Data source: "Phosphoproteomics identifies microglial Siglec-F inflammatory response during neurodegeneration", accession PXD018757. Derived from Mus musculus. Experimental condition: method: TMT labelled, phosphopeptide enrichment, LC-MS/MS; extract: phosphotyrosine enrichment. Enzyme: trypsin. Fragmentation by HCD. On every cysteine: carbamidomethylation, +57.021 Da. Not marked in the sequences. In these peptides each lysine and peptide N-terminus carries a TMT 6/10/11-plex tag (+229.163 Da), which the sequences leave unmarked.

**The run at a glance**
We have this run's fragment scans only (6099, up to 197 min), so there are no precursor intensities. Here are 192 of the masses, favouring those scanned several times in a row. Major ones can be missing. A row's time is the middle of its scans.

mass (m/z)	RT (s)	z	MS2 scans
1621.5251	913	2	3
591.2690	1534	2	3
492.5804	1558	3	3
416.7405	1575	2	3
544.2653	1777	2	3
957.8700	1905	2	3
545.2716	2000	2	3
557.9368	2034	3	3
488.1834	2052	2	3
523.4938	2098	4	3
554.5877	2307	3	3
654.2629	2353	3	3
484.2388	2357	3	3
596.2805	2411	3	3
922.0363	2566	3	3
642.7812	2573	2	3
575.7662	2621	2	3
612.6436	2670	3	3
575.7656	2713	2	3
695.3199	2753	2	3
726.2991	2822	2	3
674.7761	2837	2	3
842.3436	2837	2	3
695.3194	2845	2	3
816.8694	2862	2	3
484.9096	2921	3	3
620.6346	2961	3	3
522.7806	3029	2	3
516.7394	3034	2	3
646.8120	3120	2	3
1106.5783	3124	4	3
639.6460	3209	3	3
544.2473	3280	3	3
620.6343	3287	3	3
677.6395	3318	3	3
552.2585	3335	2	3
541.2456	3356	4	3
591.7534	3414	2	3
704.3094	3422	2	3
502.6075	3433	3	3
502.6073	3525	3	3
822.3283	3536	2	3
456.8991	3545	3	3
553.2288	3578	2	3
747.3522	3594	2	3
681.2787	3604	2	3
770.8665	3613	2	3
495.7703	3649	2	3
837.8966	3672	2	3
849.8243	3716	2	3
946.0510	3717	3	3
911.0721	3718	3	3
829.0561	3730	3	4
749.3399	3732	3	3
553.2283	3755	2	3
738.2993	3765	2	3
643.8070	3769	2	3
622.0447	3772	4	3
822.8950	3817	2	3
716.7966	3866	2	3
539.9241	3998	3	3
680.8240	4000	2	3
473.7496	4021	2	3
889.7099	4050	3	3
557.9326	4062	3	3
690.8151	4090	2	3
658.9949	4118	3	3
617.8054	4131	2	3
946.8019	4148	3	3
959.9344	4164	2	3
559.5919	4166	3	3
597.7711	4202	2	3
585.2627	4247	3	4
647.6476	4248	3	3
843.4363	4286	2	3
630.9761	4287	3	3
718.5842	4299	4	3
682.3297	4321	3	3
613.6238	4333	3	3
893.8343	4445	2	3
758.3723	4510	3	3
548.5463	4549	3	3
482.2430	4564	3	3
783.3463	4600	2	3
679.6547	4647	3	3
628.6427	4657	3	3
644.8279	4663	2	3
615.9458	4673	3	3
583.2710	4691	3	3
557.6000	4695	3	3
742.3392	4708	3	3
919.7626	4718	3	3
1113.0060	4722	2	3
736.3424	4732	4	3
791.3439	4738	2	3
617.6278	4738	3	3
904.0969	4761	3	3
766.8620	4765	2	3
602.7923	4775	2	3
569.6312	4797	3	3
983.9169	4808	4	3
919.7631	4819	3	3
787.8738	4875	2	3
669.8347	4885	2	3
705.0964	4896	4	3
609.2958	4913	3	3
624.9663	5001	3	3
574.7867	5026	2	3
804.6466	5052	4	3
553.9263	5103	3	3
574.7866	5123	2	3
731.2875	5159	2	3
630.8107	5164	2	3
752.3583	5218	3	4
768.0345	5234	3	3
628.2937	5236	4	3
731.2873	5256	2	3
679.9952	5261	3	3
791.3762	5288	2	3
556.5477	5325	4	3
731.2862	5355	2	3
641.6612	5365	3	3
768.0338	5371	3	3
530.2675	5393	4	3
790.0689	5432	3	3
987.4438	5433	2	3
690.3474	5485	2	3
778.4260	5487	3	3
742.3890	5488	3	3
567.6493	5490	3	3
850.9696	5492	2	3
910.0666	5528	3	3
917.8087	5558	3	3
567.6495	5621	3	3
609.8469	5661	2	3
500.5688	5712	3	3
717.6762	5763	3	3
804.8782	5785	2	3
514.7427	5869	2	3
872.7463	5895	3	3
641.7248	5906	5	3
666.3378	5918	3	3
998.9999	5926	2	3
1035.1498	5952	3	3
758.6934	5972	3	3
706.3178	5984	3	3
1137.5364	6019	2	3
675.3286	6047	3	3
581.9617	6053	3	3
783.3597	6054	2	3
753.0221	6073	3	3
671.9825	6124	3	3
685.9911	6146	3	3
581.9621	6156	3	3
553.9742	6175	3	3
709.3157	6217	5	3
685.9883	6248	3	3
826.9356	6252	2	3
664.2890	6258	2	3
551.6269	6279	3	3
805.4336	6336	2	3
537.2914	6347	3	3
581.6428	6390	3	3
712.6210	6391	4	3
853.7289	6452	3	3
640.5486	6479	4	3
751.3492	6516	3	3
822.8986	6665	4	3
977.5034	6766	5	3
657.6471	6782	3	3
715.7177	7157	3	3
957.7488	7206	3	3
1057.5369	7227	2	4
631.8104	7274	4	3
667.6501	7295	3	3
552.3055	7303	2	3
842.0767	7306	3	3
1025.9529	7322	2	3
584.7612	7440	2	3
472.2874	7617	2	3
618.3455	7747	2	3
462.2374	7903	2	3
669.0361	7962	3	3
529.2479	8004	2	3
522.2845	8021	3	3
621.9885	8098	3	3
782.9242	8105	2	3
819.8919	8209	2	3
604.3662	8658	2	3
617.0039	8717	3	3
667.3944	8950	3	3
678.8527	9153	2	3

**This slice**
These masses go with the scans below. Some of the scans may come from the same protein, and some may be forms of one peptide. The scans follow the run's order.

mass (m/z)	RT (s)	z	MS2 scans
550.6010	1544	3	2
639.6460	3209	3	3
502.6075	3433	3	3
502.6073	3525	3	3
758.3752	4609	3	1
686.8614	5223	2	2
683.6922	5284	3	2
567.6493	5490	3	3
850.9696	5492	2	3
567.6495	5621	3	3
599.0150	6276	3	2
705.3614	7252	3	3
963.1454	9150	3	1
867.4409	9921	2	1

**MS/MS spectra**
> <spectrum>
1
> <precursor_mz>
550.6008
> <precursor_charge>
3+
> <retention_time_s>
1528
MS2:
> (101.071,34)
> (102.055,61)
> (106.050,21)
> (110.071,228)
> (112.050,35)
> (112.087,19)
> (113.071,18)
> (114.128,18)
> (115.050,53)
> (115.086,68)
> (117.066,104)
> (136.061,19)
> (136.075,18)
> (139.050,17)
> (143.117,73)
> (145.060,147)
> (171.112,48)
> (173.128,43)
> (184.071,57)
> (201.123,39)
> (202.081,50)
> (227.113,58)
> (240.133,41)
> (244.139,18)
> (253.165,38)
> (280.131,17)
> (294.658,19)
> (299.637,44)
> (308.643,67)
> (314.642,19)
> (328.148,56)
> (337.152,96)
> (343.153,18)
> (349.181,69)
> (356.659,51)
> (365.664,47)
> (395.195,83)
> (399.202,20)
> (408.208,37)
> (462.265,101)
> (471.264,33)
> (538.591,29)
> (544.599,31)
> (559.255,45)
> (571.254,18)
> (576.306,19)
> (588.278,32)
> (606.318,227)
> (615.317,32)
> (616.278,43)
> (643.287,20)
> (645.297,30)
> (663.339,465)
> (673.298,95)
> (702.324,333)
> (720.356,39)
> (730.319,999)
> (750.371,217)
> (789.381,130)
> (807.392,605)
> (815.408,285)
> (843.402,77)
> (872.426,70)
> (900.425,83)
Rank 1: FWS[Phospho]LSY[Phospho]TK - 35%; alternatively something else - 65%
Protein: Mitochondrial glutathione transporter SLC25A39 (Slc25a39, Q9D8K8), if the peptide is right
Peaks accounted for:
136.075,Imm-Y
395.195,y4-H2O++
544.599,precursor-H2O+++
588.278,y7-H3PO4++
702.324,a3+
720.356,y3+
730.319,b3+
789.381,y4-H2O+
807.392,y4+
815.408,a4+
843.402,b4+

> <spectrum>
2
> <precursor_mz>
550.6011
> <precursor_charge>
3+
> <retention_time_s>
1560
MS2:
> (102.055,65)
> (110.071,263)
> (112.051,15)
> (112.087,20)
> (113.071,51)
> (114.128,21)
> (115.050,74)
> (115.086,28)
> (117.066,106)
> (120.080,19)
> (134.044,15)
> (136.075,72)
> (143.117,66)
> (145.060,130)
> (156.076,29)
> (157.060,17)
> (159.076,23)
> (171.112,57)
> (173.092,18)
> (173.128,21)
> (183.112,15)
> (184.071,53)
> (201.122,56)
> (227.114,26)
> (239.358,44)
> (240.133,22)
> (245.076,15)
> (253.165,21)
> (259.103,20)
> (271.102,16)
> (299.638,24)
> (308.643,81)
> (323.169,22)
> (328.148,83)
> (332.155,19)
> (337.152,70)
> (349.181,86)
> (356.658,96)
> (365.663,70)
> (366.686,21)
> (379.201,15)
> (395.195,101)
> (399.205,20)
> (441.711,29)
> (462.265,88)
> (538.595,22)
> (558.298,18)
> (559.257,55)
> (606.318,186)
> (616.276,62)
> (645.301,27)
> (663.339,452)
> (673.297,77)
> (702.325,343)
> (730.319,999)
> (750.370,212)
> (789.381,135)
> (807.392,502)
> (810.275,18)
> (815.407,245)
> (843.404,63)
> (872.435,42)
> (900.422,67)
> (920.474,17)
Rank 1: none found

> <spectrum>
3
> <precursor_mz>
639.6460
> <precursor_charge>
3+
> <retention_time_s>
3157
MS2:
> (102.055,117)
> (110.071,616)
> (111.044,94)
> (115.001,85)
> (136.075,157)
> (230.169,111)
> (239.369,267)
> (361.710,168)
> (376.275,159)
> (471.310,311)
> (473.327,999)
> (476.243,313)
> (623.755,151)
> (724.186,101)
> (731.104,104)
Rank 1: IQHNNDY[Phospho]SYPK - 55%; alternatively IQHNNDYSY[Phospho]PK - 35%; alternatively IQHNNDYS[Phospho]YPK - 5%
These differ only in where the modification sits.
Protein: Trafficking protein particle complex 8 (Trappc8, A0A286YCX6)
Peaks accounted for under the best match:
110.071,Imm-H
136.075,Imm-Y
230.169,tag ion
361.710,b4++
376.275,y1+
471.310,b2+
473.327,y2+
476.243,b6++

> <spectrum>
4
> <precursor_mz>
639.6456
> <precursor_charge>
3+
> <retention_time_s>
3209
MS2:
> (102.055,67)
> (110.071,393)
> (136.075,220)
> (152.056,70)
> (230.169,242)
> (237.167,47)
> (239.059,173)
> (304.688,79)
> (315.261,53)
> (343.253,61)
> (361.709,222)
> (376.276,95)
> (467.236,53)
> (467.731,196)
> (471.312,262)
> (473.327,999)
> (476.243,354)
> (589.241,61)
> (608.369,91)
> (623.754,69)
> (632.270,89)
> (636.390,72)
Rank 1: IQHNNDY[Phospho]SYPK - 75%; alternatively IQHNNDYS[Phospho]YPK - 15%; alternatively IQHNNDYSY[Phospho]PK - 5%
These differ only in where the modification sits.
Protein: Trafficking protein particle complex 8 (Trappc8, A0A286YCX6)
Peaks accounted for under the best match:
110.071,Imm-H
136.075,Imm-Y
230.169,tag ion
237.167,y2++
304.688,b3++
315.261,a1+
343.253,b1+
361.709,b4++
376.276,y1+
467.236,b6-H2O++
467.731,b6-NH3++
471.312,b2+
473.327,y2+
476.243,b6++
589.241,b7-NH3++
608.369,b3+
632.270,b8-H2O++
636.390,y3+

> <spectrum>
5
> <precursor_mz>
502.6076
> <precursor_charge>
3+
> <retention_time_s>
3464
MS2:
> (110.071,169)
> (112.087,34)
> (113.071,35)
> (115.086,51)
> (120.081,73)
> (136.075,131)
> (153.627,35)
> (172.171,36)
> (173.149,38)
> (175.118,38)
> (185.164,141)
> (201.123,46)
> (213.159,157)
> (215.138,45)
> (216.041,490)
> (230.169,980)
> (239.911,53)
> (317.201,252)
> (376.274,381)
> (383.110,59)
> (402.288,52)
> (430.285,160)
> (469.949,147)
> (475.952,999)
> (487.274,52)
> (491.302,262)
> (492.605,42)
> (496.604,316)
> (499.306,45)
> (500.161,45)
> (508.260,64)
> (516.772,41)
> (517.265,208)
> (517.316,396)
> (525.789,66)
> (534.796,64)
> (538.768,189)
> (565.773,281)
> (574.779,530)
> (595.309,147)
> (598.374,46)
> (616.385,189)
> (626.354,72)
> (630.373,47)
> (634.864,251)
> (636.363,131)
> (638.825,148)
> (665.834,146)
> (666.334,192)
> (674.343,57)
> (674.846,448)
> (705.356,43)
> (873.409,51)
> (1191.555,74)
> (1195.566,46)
Rank 1: SISVY[Phospho]RDK - 99%
Protein: Thy-1 membrane glycoprotein (Thy1, P01831)
Peaks accounted for:
112.087,Imm-R-NH3
136.075,Imm-Y
216.041,Imm-Y(ph)
230.169,tag ion
317.201,b1+
376.274,y1+
402.288,a2+
430.285,b2+
469.949,precursor-H3PO4+++
491.302,y2+
496.604,precursor-H2O+++
499.306,b3-H2O+
508.260,b6++
517.316,b3+
538.768,y6++
565.773,b7++
595.309,y7++
598.374,b4-H2O+
616.385,b4+
630.373,y3-NH3+
873.409,y4-NH3+

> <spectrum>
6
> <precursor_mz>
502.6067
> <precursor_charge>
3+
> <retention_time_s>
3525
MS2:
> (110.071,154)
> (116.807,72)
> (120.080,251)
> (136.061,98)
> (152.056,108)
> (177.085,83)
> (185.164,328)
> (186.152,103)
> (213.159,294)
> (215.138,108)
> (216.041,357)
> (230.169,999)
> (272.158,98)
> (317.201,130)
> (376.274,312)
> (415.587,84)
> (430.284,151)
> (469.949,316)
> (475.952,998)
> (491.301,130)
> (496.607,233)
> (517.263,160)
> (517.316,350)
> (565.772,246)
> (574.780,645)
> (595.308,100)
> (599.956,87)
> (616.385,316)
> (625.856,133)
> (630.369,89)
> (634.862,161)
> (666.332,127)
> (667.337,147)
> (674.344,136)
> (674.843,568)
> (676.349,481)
Same precursor as scan 5. Shared peaks include scan 5's b1+, b2+, b3+, b4+, b7++, y1+, y2+ and y7++.
Rank 1: SISVY[Phospho]RDK - 99%
Protein: Thy-1 membrane glycoprotein (Thy1, P01831)
Peaks accounted for:
216.041,Imm-Y(ph)
230.169,tag ion
317.201,b1+
376.274,y1+
430.284,b2+
469.949,precursor-H3PO4+++
491.301,y2+
496.607,precursor-H2O+++
517.316,b3+
565.772,b7++
595.308,y7++
616.385,b4+
630.369,y3-NH3+

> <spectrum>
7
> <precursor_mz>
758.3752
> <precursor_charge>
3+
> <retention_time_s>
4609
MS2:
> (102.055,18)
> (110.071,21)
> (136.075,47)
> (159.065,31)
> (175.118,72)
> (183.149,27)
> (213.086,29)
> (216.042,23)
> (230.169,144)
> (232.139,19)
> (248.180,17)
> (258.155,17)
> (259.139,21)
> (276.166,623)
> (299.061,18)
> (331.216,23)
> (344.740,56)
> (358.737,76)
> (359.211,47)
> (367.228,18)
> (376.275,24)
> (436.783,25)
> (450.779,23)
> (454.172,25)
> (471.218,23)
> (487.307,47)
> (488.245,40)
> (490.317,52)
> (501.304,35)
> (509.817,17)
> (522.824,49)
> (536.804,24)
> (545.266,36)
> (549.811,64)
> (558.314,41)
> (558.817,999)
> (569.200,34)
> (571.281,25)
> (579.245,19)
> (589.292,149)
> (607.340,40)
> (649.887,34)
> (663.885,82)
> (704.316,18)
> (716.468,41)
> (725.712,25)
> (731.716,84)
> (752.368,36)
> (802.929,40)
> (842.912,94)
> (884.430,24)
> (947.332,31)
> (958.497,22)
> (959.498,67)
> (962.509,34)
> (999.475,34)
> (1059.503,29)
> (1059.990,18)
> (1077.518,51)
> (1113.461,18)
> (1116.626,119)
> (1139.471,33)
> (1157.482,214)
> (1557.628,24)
Rank 1: EKPSTDPLY[Phospho]DTPDTR - 99%
Protein: Ras and Rab interactor 1 (Rin1, Q921Q7)
Peaks accounted for:
102.055,Imm-E
136.075,Imm-Y
175.118,y1+
213.086,internal-DP
216.042,Imm-Y(ph)
230.169,tag ion
258.155,y2-H2O+
259.139,y2-NH3+
276.166,y2+
331.216,a1+
358.737,b2++
359.211,b1+
450.779,b4++
454.172,internal-PLY[Phospho]
471.218,y4-NH3+
488.245,y4+
501.304,b5++
549.811,b6-H2O++
558.817,b6++
569.200,internal-DPLY[Phospho]
571.281,y5-H2O+
579.245,y9++
589.292,y5+
607.340,b7++
663.885,b8++
704.316,y6+
716.468,b2+
725.712,precursor-H3PO4+++
752.368,precursor-H2O+++
842.912,b10++
884.430,b11-H2O++
999.475,b13++
1116.626,b6+
1139.471,y9-H2O+
1157.482,y9+
1557.628,y13+

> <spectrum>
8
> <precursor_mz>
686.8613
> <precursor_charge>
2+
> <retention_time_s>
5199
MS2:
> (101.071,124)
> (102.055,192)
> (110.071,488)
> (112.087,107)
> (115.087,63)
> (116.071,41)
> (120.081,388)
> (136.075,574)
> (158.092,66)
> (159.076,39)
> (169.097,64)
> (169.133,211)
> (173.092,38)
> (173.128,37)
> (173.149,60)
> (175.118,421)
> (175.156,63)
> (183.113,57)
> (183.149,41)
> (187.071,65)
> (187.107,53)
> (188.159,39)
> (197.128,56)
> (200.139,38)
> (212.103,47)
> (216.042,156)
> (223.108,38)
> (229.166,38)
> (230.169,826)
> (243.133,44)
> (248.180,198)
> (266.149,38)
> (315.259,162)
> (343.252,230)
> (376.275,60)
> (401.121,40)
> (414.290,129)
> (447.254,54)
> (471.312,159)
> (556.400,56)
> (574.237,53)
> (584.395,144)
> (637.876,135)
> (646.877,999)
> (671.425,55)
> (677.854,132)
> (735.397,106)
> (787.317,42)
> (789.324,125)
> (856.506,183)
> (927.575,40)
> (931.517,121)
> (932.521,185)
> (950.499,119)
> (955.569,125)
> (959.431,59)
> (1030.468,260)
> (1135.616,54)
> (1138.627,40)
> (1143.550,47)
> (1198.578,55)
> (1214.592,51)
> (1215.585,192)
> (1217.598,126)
Rank 1: LAGISQGVY[Phospho]R - 99%
Protein: Acyl-CoA dehydrogenase family member 11 (Acad11, Q80XL6)
Peaks accounted for:
101.071,Imm-Q
112.087,Imm-R-NH3
136.075,Imm-Y
158.092,y1-NH3+
175.118,y1+
216.042,Imm-Y(ph)
230.169,tag ion
315.259,a1+
343.252,b1+
401.121,y2-NH3+
414.290,b2+
471.312,b3+
556.400,a4+
574.237,y4+
584.395,b4+
637.876,precursor-H3PO4++
671.425,b5+
677.854,precursor-H2O++
789.324,y6+
856.506,b7+
927.575,a8+
955.569,b8+
959.431,y8+
1030.468,y9+

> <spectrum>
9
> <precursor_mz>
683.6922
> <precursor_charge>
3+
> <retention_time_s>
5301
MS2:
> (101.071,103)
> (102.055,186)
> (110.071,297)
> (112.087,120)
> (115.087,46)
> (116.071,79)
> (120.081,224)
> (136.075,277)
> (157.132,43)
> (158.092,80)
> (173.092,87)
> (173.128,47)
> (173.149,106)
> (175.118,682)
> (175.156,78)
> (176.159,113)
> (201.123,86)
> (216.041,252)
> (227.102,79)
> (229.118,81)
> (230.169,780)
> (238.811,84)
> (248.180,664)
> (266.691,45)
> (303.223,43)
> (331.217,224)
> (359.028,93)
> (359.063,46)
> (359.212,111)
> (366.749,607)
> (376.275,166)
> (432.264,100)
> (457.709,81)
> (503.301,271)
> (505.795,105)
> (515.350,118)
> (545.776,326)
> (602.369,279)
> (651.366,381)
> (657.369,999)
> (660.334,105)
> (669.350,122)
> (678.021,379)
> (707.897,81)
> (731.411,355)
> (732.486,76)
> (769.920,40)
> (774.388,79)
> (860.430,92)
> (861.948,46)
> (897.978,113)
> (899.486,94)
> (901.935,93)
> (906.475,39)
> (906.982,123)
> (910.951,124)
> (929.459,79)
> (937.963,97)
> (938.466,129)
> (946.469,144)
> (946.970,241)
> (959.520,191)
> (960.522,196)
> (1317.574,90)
Rank 1: TTAVEIDY[Phospho]DSLKR - 99%
Protein: FYN-binding protein 1 (Fyb1, O35601)
Peaks accounted for:
102.055,Imm-E
112.087,Imm-R-NH3
136.075,Imm-Y
158.092,y1-NH3+
175.118,y1+
216.041,Imm-Y(ph)
230.169,tag ion
266.691,y2++
303.223,a1+
331.217,b1+
366.749,y4++
432.264,b2+
503.301,b3+
515.350,y2-NH3+
545.776,y6++
602.369,b4+
678.021,precursor-NH3+++
731.411,b5+
732.486,y4+
929.459,b12-NH3++
959.520,b7+
960.522,b7+ 13C
1317.574,b9+

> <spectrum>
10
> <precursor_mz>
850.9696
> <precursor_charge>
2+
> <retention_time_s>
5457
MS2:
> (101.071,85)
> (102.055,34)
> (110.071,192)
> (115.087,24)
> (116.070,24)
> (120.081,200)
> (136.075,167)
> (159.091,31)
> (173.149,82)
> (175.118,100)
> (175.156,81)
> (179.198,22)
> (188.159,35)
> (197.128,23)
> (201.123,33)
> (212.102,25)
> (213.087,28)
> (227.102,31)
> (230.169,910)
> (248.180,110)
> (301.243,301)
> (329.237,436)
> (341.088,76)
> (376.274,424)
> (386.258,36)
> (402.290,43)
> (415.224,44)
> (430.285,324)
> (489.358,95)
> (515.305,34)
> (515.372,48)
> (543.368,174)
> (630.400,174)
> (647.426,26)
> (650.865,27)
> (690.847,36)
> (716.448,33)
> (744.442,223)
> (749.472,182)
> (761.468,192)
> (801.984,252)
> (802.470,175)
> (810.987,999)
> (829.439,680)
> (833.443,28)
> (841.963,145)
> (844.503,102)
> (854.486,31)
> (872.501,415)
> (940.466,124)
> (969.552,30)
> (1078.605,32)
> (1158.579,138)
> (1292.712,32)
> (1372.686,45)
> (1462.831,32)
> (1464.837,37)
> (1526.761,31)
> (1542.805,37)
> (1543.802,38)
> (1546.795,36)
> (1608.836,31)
Rank 1: VTLSNQPY[Phospho]IK - 99%
Protein: Thy-1 membrane glycoprotein (Thy1, P01831)
Peaks accounted for:
101.071,Imm-Q
136.075,Imm-Y
201.123,internal-LS
230.169,tag ion
301.243,a1+
329.237,b1+
341.088,internal-PY[Phospho]
376.274,y1+
402.290,a2+
430.285,b2+
489.358,y2+
515.372,a3+
543.368,b3+
630.400,b4+
716.448,a5+
744.442,b5+
801.984,precursor-H3PO4++
829.439,y4+
841.963,precursor-H2O++
844.503,a6+
854.486,b6-H2O+
872.501,b6+
940.466,y5-NH3+
969.552,b7+
1158.579,y7+

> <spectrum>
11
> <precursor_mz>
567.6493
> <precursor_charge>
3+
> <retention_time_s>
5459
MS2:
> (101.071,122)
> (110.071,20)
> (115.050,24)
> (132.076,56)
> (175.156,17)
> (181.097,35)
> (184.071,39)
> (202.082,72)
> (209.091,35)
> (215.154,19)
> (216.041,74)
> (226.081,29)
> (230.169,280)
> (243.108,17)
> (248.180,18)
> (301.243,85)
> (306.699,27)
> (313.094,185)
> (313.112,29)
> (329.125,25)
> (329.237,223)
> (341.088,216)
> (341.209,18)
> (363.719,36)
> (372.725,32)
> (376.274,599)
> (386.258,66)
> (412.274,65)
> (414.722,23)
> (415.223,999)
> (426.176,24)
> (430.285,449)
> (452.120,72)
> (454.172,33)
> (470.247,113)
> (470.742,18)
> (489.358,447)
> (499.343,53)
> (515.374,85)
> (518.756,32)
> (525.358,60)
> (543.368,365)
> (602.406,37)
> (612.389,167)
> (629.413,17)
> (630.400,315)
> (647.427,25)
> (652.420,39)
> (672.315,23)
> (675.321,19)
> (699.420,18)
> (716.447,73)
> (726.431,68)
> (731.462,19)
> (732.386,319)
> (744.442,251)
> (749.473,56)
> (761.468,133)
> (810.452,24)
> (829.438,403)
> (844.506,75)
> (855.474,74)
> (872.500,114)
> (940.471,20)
Same neutral mass as scan 10, at another charge and at about the same time. The peaks in common include scan 10's b2+, b3+, b4+, b5+, b6+, y1+, y2+ and y4+.
Rank 1: VTLSNQPY[Phospho]IK - 99%
Protein: Thy-1 membrane glycoprotein (Thy1, P01831)
Peaks accounted for:
101.071,Imm-Q
184.071,internal-SN-H2O
202.082,internal-SN
216.041,Imm-Y(ph)
230.169,tag ion
243.108,internal-NQ
301.243,a1+
313.094,internal-PY[Phospho]-CO
329.237,b1+
341.088,internal-PY[Phospho]
376.274,y1+
412.274,b2-H2O+
415.223,y4++
430.285,b2+
454.172,internal-PY[Phospho]I
470.742,y5-NH3++
489.358,y2+
515.374,a3+
525.358,b3-H2O+
543.368,b3+
602.406,a4+
612.389,b4-H2O+
630.400,b4+
716.447,a5+
726.431,b5-H2O+
732.386,y3+
744.442,b5+
829.438,y4+
844.506,a6+
855.474,b6-NH3+
872.500,b6+
940.471,y5-NH3+

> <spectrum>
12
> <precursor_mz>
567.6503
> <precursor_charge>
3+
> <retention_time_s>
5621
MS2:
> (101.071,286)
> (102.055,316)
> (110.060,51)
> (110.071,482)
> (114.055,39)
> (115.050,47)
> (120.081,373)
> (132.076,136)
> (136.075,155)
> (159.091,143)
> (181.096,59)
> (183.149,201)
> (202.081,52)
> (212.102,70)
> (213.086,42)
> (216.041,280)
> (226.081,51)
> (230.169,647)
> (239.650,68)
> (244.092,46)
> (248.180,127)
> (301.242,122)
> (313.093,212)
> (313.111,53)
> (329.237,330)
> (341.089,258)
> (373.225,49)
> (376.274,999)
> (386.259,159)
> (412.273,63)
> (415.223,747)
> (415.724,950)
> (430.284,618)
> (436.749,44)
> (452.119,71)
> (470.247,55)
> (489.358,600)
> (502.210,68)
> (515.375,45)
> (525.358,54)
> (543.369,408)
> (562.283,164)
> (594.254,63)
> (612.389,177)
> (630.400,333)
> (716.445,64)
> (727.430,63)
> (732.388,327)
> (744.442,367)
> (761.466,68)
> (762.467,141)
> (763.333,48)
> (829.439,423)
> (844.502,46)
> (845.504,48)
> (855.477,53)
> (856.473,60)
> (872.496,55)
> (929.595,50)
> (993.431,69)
The same precursor as scan 11, but 3 min later. Recurring here: scan 11's b4+, b5+, b6+, y1+, y2+, y3+, y4+ and y4++.
Rank 1: VTLSNQPY[Phospho]IK - 99%
Protein: Thy-1 membrane glycoprotein (Thy1, P01831)
Peaks accounted for:
101.071,Imm-Q
136.075,Imm-Y
202.081,internal-SN
216.041,Imm-Y(ph)
230.169,tag ion
301.242,a1+
313.093,internal-PY[Phospho]-CO
329.237,b1+
341.089,internal-PY[Phospho]
376.274,y1+
412.273,b2-H2O+
415.223,y4++
430.284,b2+
489.358,y2+
515.375,a3+
525.358,b3-H2O+
543.369,b3+
612.389,b4-H2O+
630.400,b4+
716.445,a5+
732.388,y3+
744.442,b5+
829.439,y4+
844.502,a6+
845.504,a6+ 13C
855.477,b6-NH3+
872.496,b6+

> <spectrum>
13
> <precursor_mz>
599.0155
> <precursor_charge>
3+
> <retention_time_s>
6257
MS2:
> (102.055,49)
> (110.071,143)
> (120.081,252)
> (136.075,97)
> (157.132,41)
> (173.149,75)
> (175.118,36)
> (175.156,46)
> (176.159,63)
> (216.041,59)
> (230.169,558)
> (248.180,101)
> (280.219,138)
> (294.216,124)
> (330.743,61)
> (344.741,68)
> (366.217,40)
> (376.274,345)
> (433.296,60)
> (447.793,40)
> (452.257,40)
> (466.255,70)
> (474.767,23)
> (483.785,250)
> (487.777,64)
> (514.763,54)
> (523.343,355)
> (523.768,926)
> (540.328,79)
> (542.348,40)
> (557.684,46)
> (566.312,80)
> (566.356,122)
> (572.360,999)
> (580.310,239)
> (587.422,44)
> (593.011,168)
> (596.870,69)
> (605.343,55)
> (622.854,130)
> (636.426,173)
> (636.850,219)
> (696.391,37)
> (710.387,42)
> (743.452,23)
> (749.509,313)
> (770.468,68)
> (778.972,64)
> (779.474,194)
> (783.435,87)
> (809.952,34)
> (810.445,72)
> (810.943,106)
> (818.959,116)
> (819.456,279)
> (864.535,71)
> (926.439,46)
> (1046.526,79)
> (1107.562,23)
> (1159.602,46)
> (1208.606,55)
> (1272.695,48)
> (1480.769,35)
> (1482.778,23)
Rank 1: KTY[Phospho]DLLFK - 99%
Protein: Ras-related protein Rab-10 (Rab10, P61027)
Peaks accounted for:
120.081,Imm-F
136.075,Imm-Y
216.041,Imm-Y(ph)
230.169,tag ion
294.216,b1++
344.741,b2++
376.274,y1+
466.255,b3++
514.763,b4-H2O++
523.343,y2+
523.768,b4++
566.356,precursor-H3PO4+++
580.310,b5++
587.422,b1+
593.011,precursor-H2O+++
636.426,y3+
636.850,b6++
710.387,b7++
749.509,y4+
864.535,y5+
1046.526,b4+
1107.562,y6+
1159.602,b5+
1208.606,y7+
1272.695,b6+

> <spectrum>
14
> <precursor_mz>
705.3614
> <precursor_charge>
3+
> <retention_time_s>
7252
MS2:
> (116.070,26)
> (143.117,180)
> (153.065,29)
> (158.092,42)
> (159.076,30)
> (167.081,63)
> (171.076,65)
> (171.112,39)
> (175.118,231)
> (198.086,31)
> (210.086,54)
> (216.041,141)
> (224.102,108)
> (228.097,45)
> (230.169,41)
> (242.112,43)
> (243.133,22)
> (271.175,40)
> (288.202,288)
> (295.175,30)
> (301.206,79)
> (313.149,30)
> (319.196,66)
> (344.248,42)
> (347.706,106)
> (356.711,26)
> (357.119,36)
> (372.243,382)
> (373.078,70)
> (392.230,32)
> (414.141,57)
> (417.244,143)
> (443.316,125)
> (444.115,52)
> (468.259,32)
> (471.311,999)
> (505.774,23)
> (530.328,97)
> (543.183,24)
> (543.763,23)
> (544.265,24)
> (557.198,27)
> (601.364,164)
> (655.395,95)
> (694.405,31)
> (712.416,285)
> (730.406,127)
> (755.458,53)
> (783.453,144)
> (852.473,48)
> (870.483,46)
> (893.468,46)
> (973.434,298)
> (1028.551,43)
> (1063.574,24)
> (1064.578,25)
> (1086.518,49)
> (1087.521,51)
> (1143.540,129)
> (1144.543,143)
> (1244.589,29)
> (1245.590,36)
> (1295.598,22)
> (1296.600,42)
Rank 1: AAVPSGASTGIY[Phospho]EALELR - 99%
Protein: Alpha-enolase (Eno1, P17182) (or a close relative)
Peaks accounted for:
143.117,internal-AV-CO
158.092,y1-NH3+
159.076,internal-AS
171.112,internal-AV
175.118,y1+
216.041,Imm-Y(ph)
224.102,internal-PSG-H2O
230.169,tag ion
242.112,internal-PSG
243.133,internal-LE
271.175,y2-NH3+
288.202,y2+
301.206,b1+
313.149,internal-PSGA
344.248,a2+
357.119,internal-IY[Phospho]
372.243,b2+
373.078,internal-Y[Phospho]E
414.141,internal-GIY[Phospho]
417.244,y3+
443.316,a3+
444.115,internal-Y[Phospho]EA
471.311,b3+
530.328,y4+
543.183,internal-GIY[Phospho]E
543.763,y8++
544.265,y8++ 13C
557.198,internal-IY[Phospho]EA
601.364,y5+
655.395,b5+
694.405,b6-H2O+
712.416,b6+
730.406,y6+
755.458,a7+
783.453,b7+
852.473,b8-H2O+
870.483,b8+
973.434,y7+
1028.551,b10+
1086.518,y8+
1087.521,y8+ 13C
1143.540,y9+
1144.543,y9+ 13C
1244.589,y10+
1245.590,y10+ 13C

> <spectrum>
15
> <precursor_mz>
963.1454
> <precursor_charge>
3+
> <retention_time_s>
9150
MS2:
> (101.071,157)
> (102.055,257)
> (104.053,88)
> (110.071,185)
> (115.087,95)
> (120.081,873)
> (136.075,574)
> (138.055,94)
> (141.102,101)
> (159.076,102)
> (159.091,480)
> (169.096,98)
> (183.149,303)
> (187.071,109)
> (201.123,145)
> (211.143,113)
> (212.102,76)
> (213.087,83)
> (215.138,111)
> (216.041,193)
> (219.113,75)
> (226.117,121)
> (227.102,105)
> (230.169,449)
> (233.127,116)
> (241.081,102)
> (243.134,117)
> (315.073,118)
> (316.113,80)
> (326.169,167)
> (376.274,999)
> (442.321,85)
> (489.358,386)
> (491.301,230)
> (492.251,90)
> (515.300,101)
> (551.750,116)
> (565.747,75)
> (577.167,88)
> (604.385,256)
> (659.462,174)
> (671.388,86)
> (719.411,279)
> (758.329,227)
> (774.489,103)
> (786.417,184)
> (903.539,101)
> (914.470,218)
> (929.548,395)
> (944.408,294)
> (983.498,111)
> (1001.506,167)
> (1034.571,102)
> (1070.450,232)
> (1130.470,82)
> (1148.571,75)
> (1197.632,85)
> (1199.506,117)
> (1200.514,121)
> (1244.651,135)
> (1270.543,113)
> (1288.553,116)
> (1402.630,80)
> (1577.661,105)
Rank 1: VGEY[Phospho]WWSAILEGEEPIDIDK - 99%
Protein: NudC domain-containing protein 3 (Nudcd3, Q8R1N4)
Peaks accounted for:
102.055,Imm-E
136.075,Imm-Y
159.091,Imm-W
216.041,Imm-Y(ph)
230.169,tag ion
316.113,internal-EGE
326.169,internal-PID
376.274,y1+
491.301,y2+
515.300,b3+
604.385,y3+
719.411,y4+
758.329,b4+
929.548,y6+
944.408,b5+
1199.506,b7-H2O+
1200.514,b7-H2O+ 13C
1244.651,y9+
1270.543,b8-H2O+
1288.553,b8+

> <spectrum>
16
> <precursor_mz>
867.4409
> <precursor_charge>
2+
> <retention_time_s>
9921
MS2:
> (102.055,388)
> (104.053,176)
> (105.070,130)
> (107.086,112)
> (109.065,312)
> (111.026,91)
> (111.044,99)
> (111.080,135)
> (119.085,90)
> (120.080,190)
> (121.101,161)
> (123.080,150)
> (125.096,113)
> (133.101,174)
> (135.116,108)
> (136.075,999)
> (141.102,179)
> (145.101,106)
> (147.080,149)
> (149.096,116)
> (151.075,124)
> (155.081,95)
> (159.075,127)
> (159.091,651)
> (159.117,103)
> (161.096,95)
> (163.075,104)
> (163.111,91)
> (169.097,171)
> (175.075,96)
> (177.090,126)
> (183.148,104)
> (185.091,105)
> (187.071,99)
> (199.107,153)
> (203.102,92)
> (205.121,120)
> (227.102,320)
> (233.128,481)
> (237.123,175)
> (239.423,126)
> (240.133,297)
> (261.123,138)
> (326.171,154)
Rank 1: not identified

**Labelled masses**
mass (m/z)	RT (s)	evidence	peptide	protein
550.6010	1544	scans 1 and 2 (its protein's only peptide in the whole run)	FWS[Phospho]LSY[Phospho]TK (only a guess)	Slc25a39, if the peptide is right (rests on one peptide)
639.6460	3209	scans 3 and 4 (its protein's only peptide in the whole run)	IQHNNDY[Phospho]SYPK (site uncertain)	Trappc8 (rests on one peptide)
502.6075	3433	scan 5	SISVY[Phospho]RDK	Thy1
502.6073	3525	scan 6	SISVY[Phospho]RDK	Thy1
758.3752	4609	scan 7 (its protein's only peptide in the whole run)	EKPSTDPLY[Phospho]DTPDTR	Rin1 (rests on one peptide)
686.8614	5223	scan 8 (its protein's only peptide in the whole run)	LAGISQGVY[Phospho]R	Acad11 (rests on one peptide)
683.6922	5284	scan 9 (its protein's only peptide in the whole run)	TTAVEIDY[Phospho]DSLKR	Fyb1 (rests on one peptide)
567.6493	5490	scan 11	VTLSNQPY[Phospho]IK	Thy1
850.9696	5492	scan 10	VTLSNQPY[Phospho]IK	Thy1
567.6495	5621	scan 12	VTLSNQPY[Phospho]IK	Thy1
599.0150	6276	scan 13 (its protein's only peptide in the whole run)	KTY[Phospho]DLLFK	Rab10 (rests on one peptide)
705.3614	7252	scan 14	AAVPSGASTGIY[Phospho]EALELR	Eno1 (or a close relative)
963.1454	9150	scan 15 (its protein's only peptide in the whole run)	VGEY[Phospho]WWSAILEGEEPIDIDK	Nudcd3 (rests on one peptide)
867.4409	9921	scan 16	unlabelled	-

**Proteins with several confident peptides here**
- Scans 5, 6, 10, 11 and 12: 2 peptides of Thy-1 membrane glycoprotein (Thy1, P01831). These scans cover residues 79-88 and 120-127 of its 162 residues.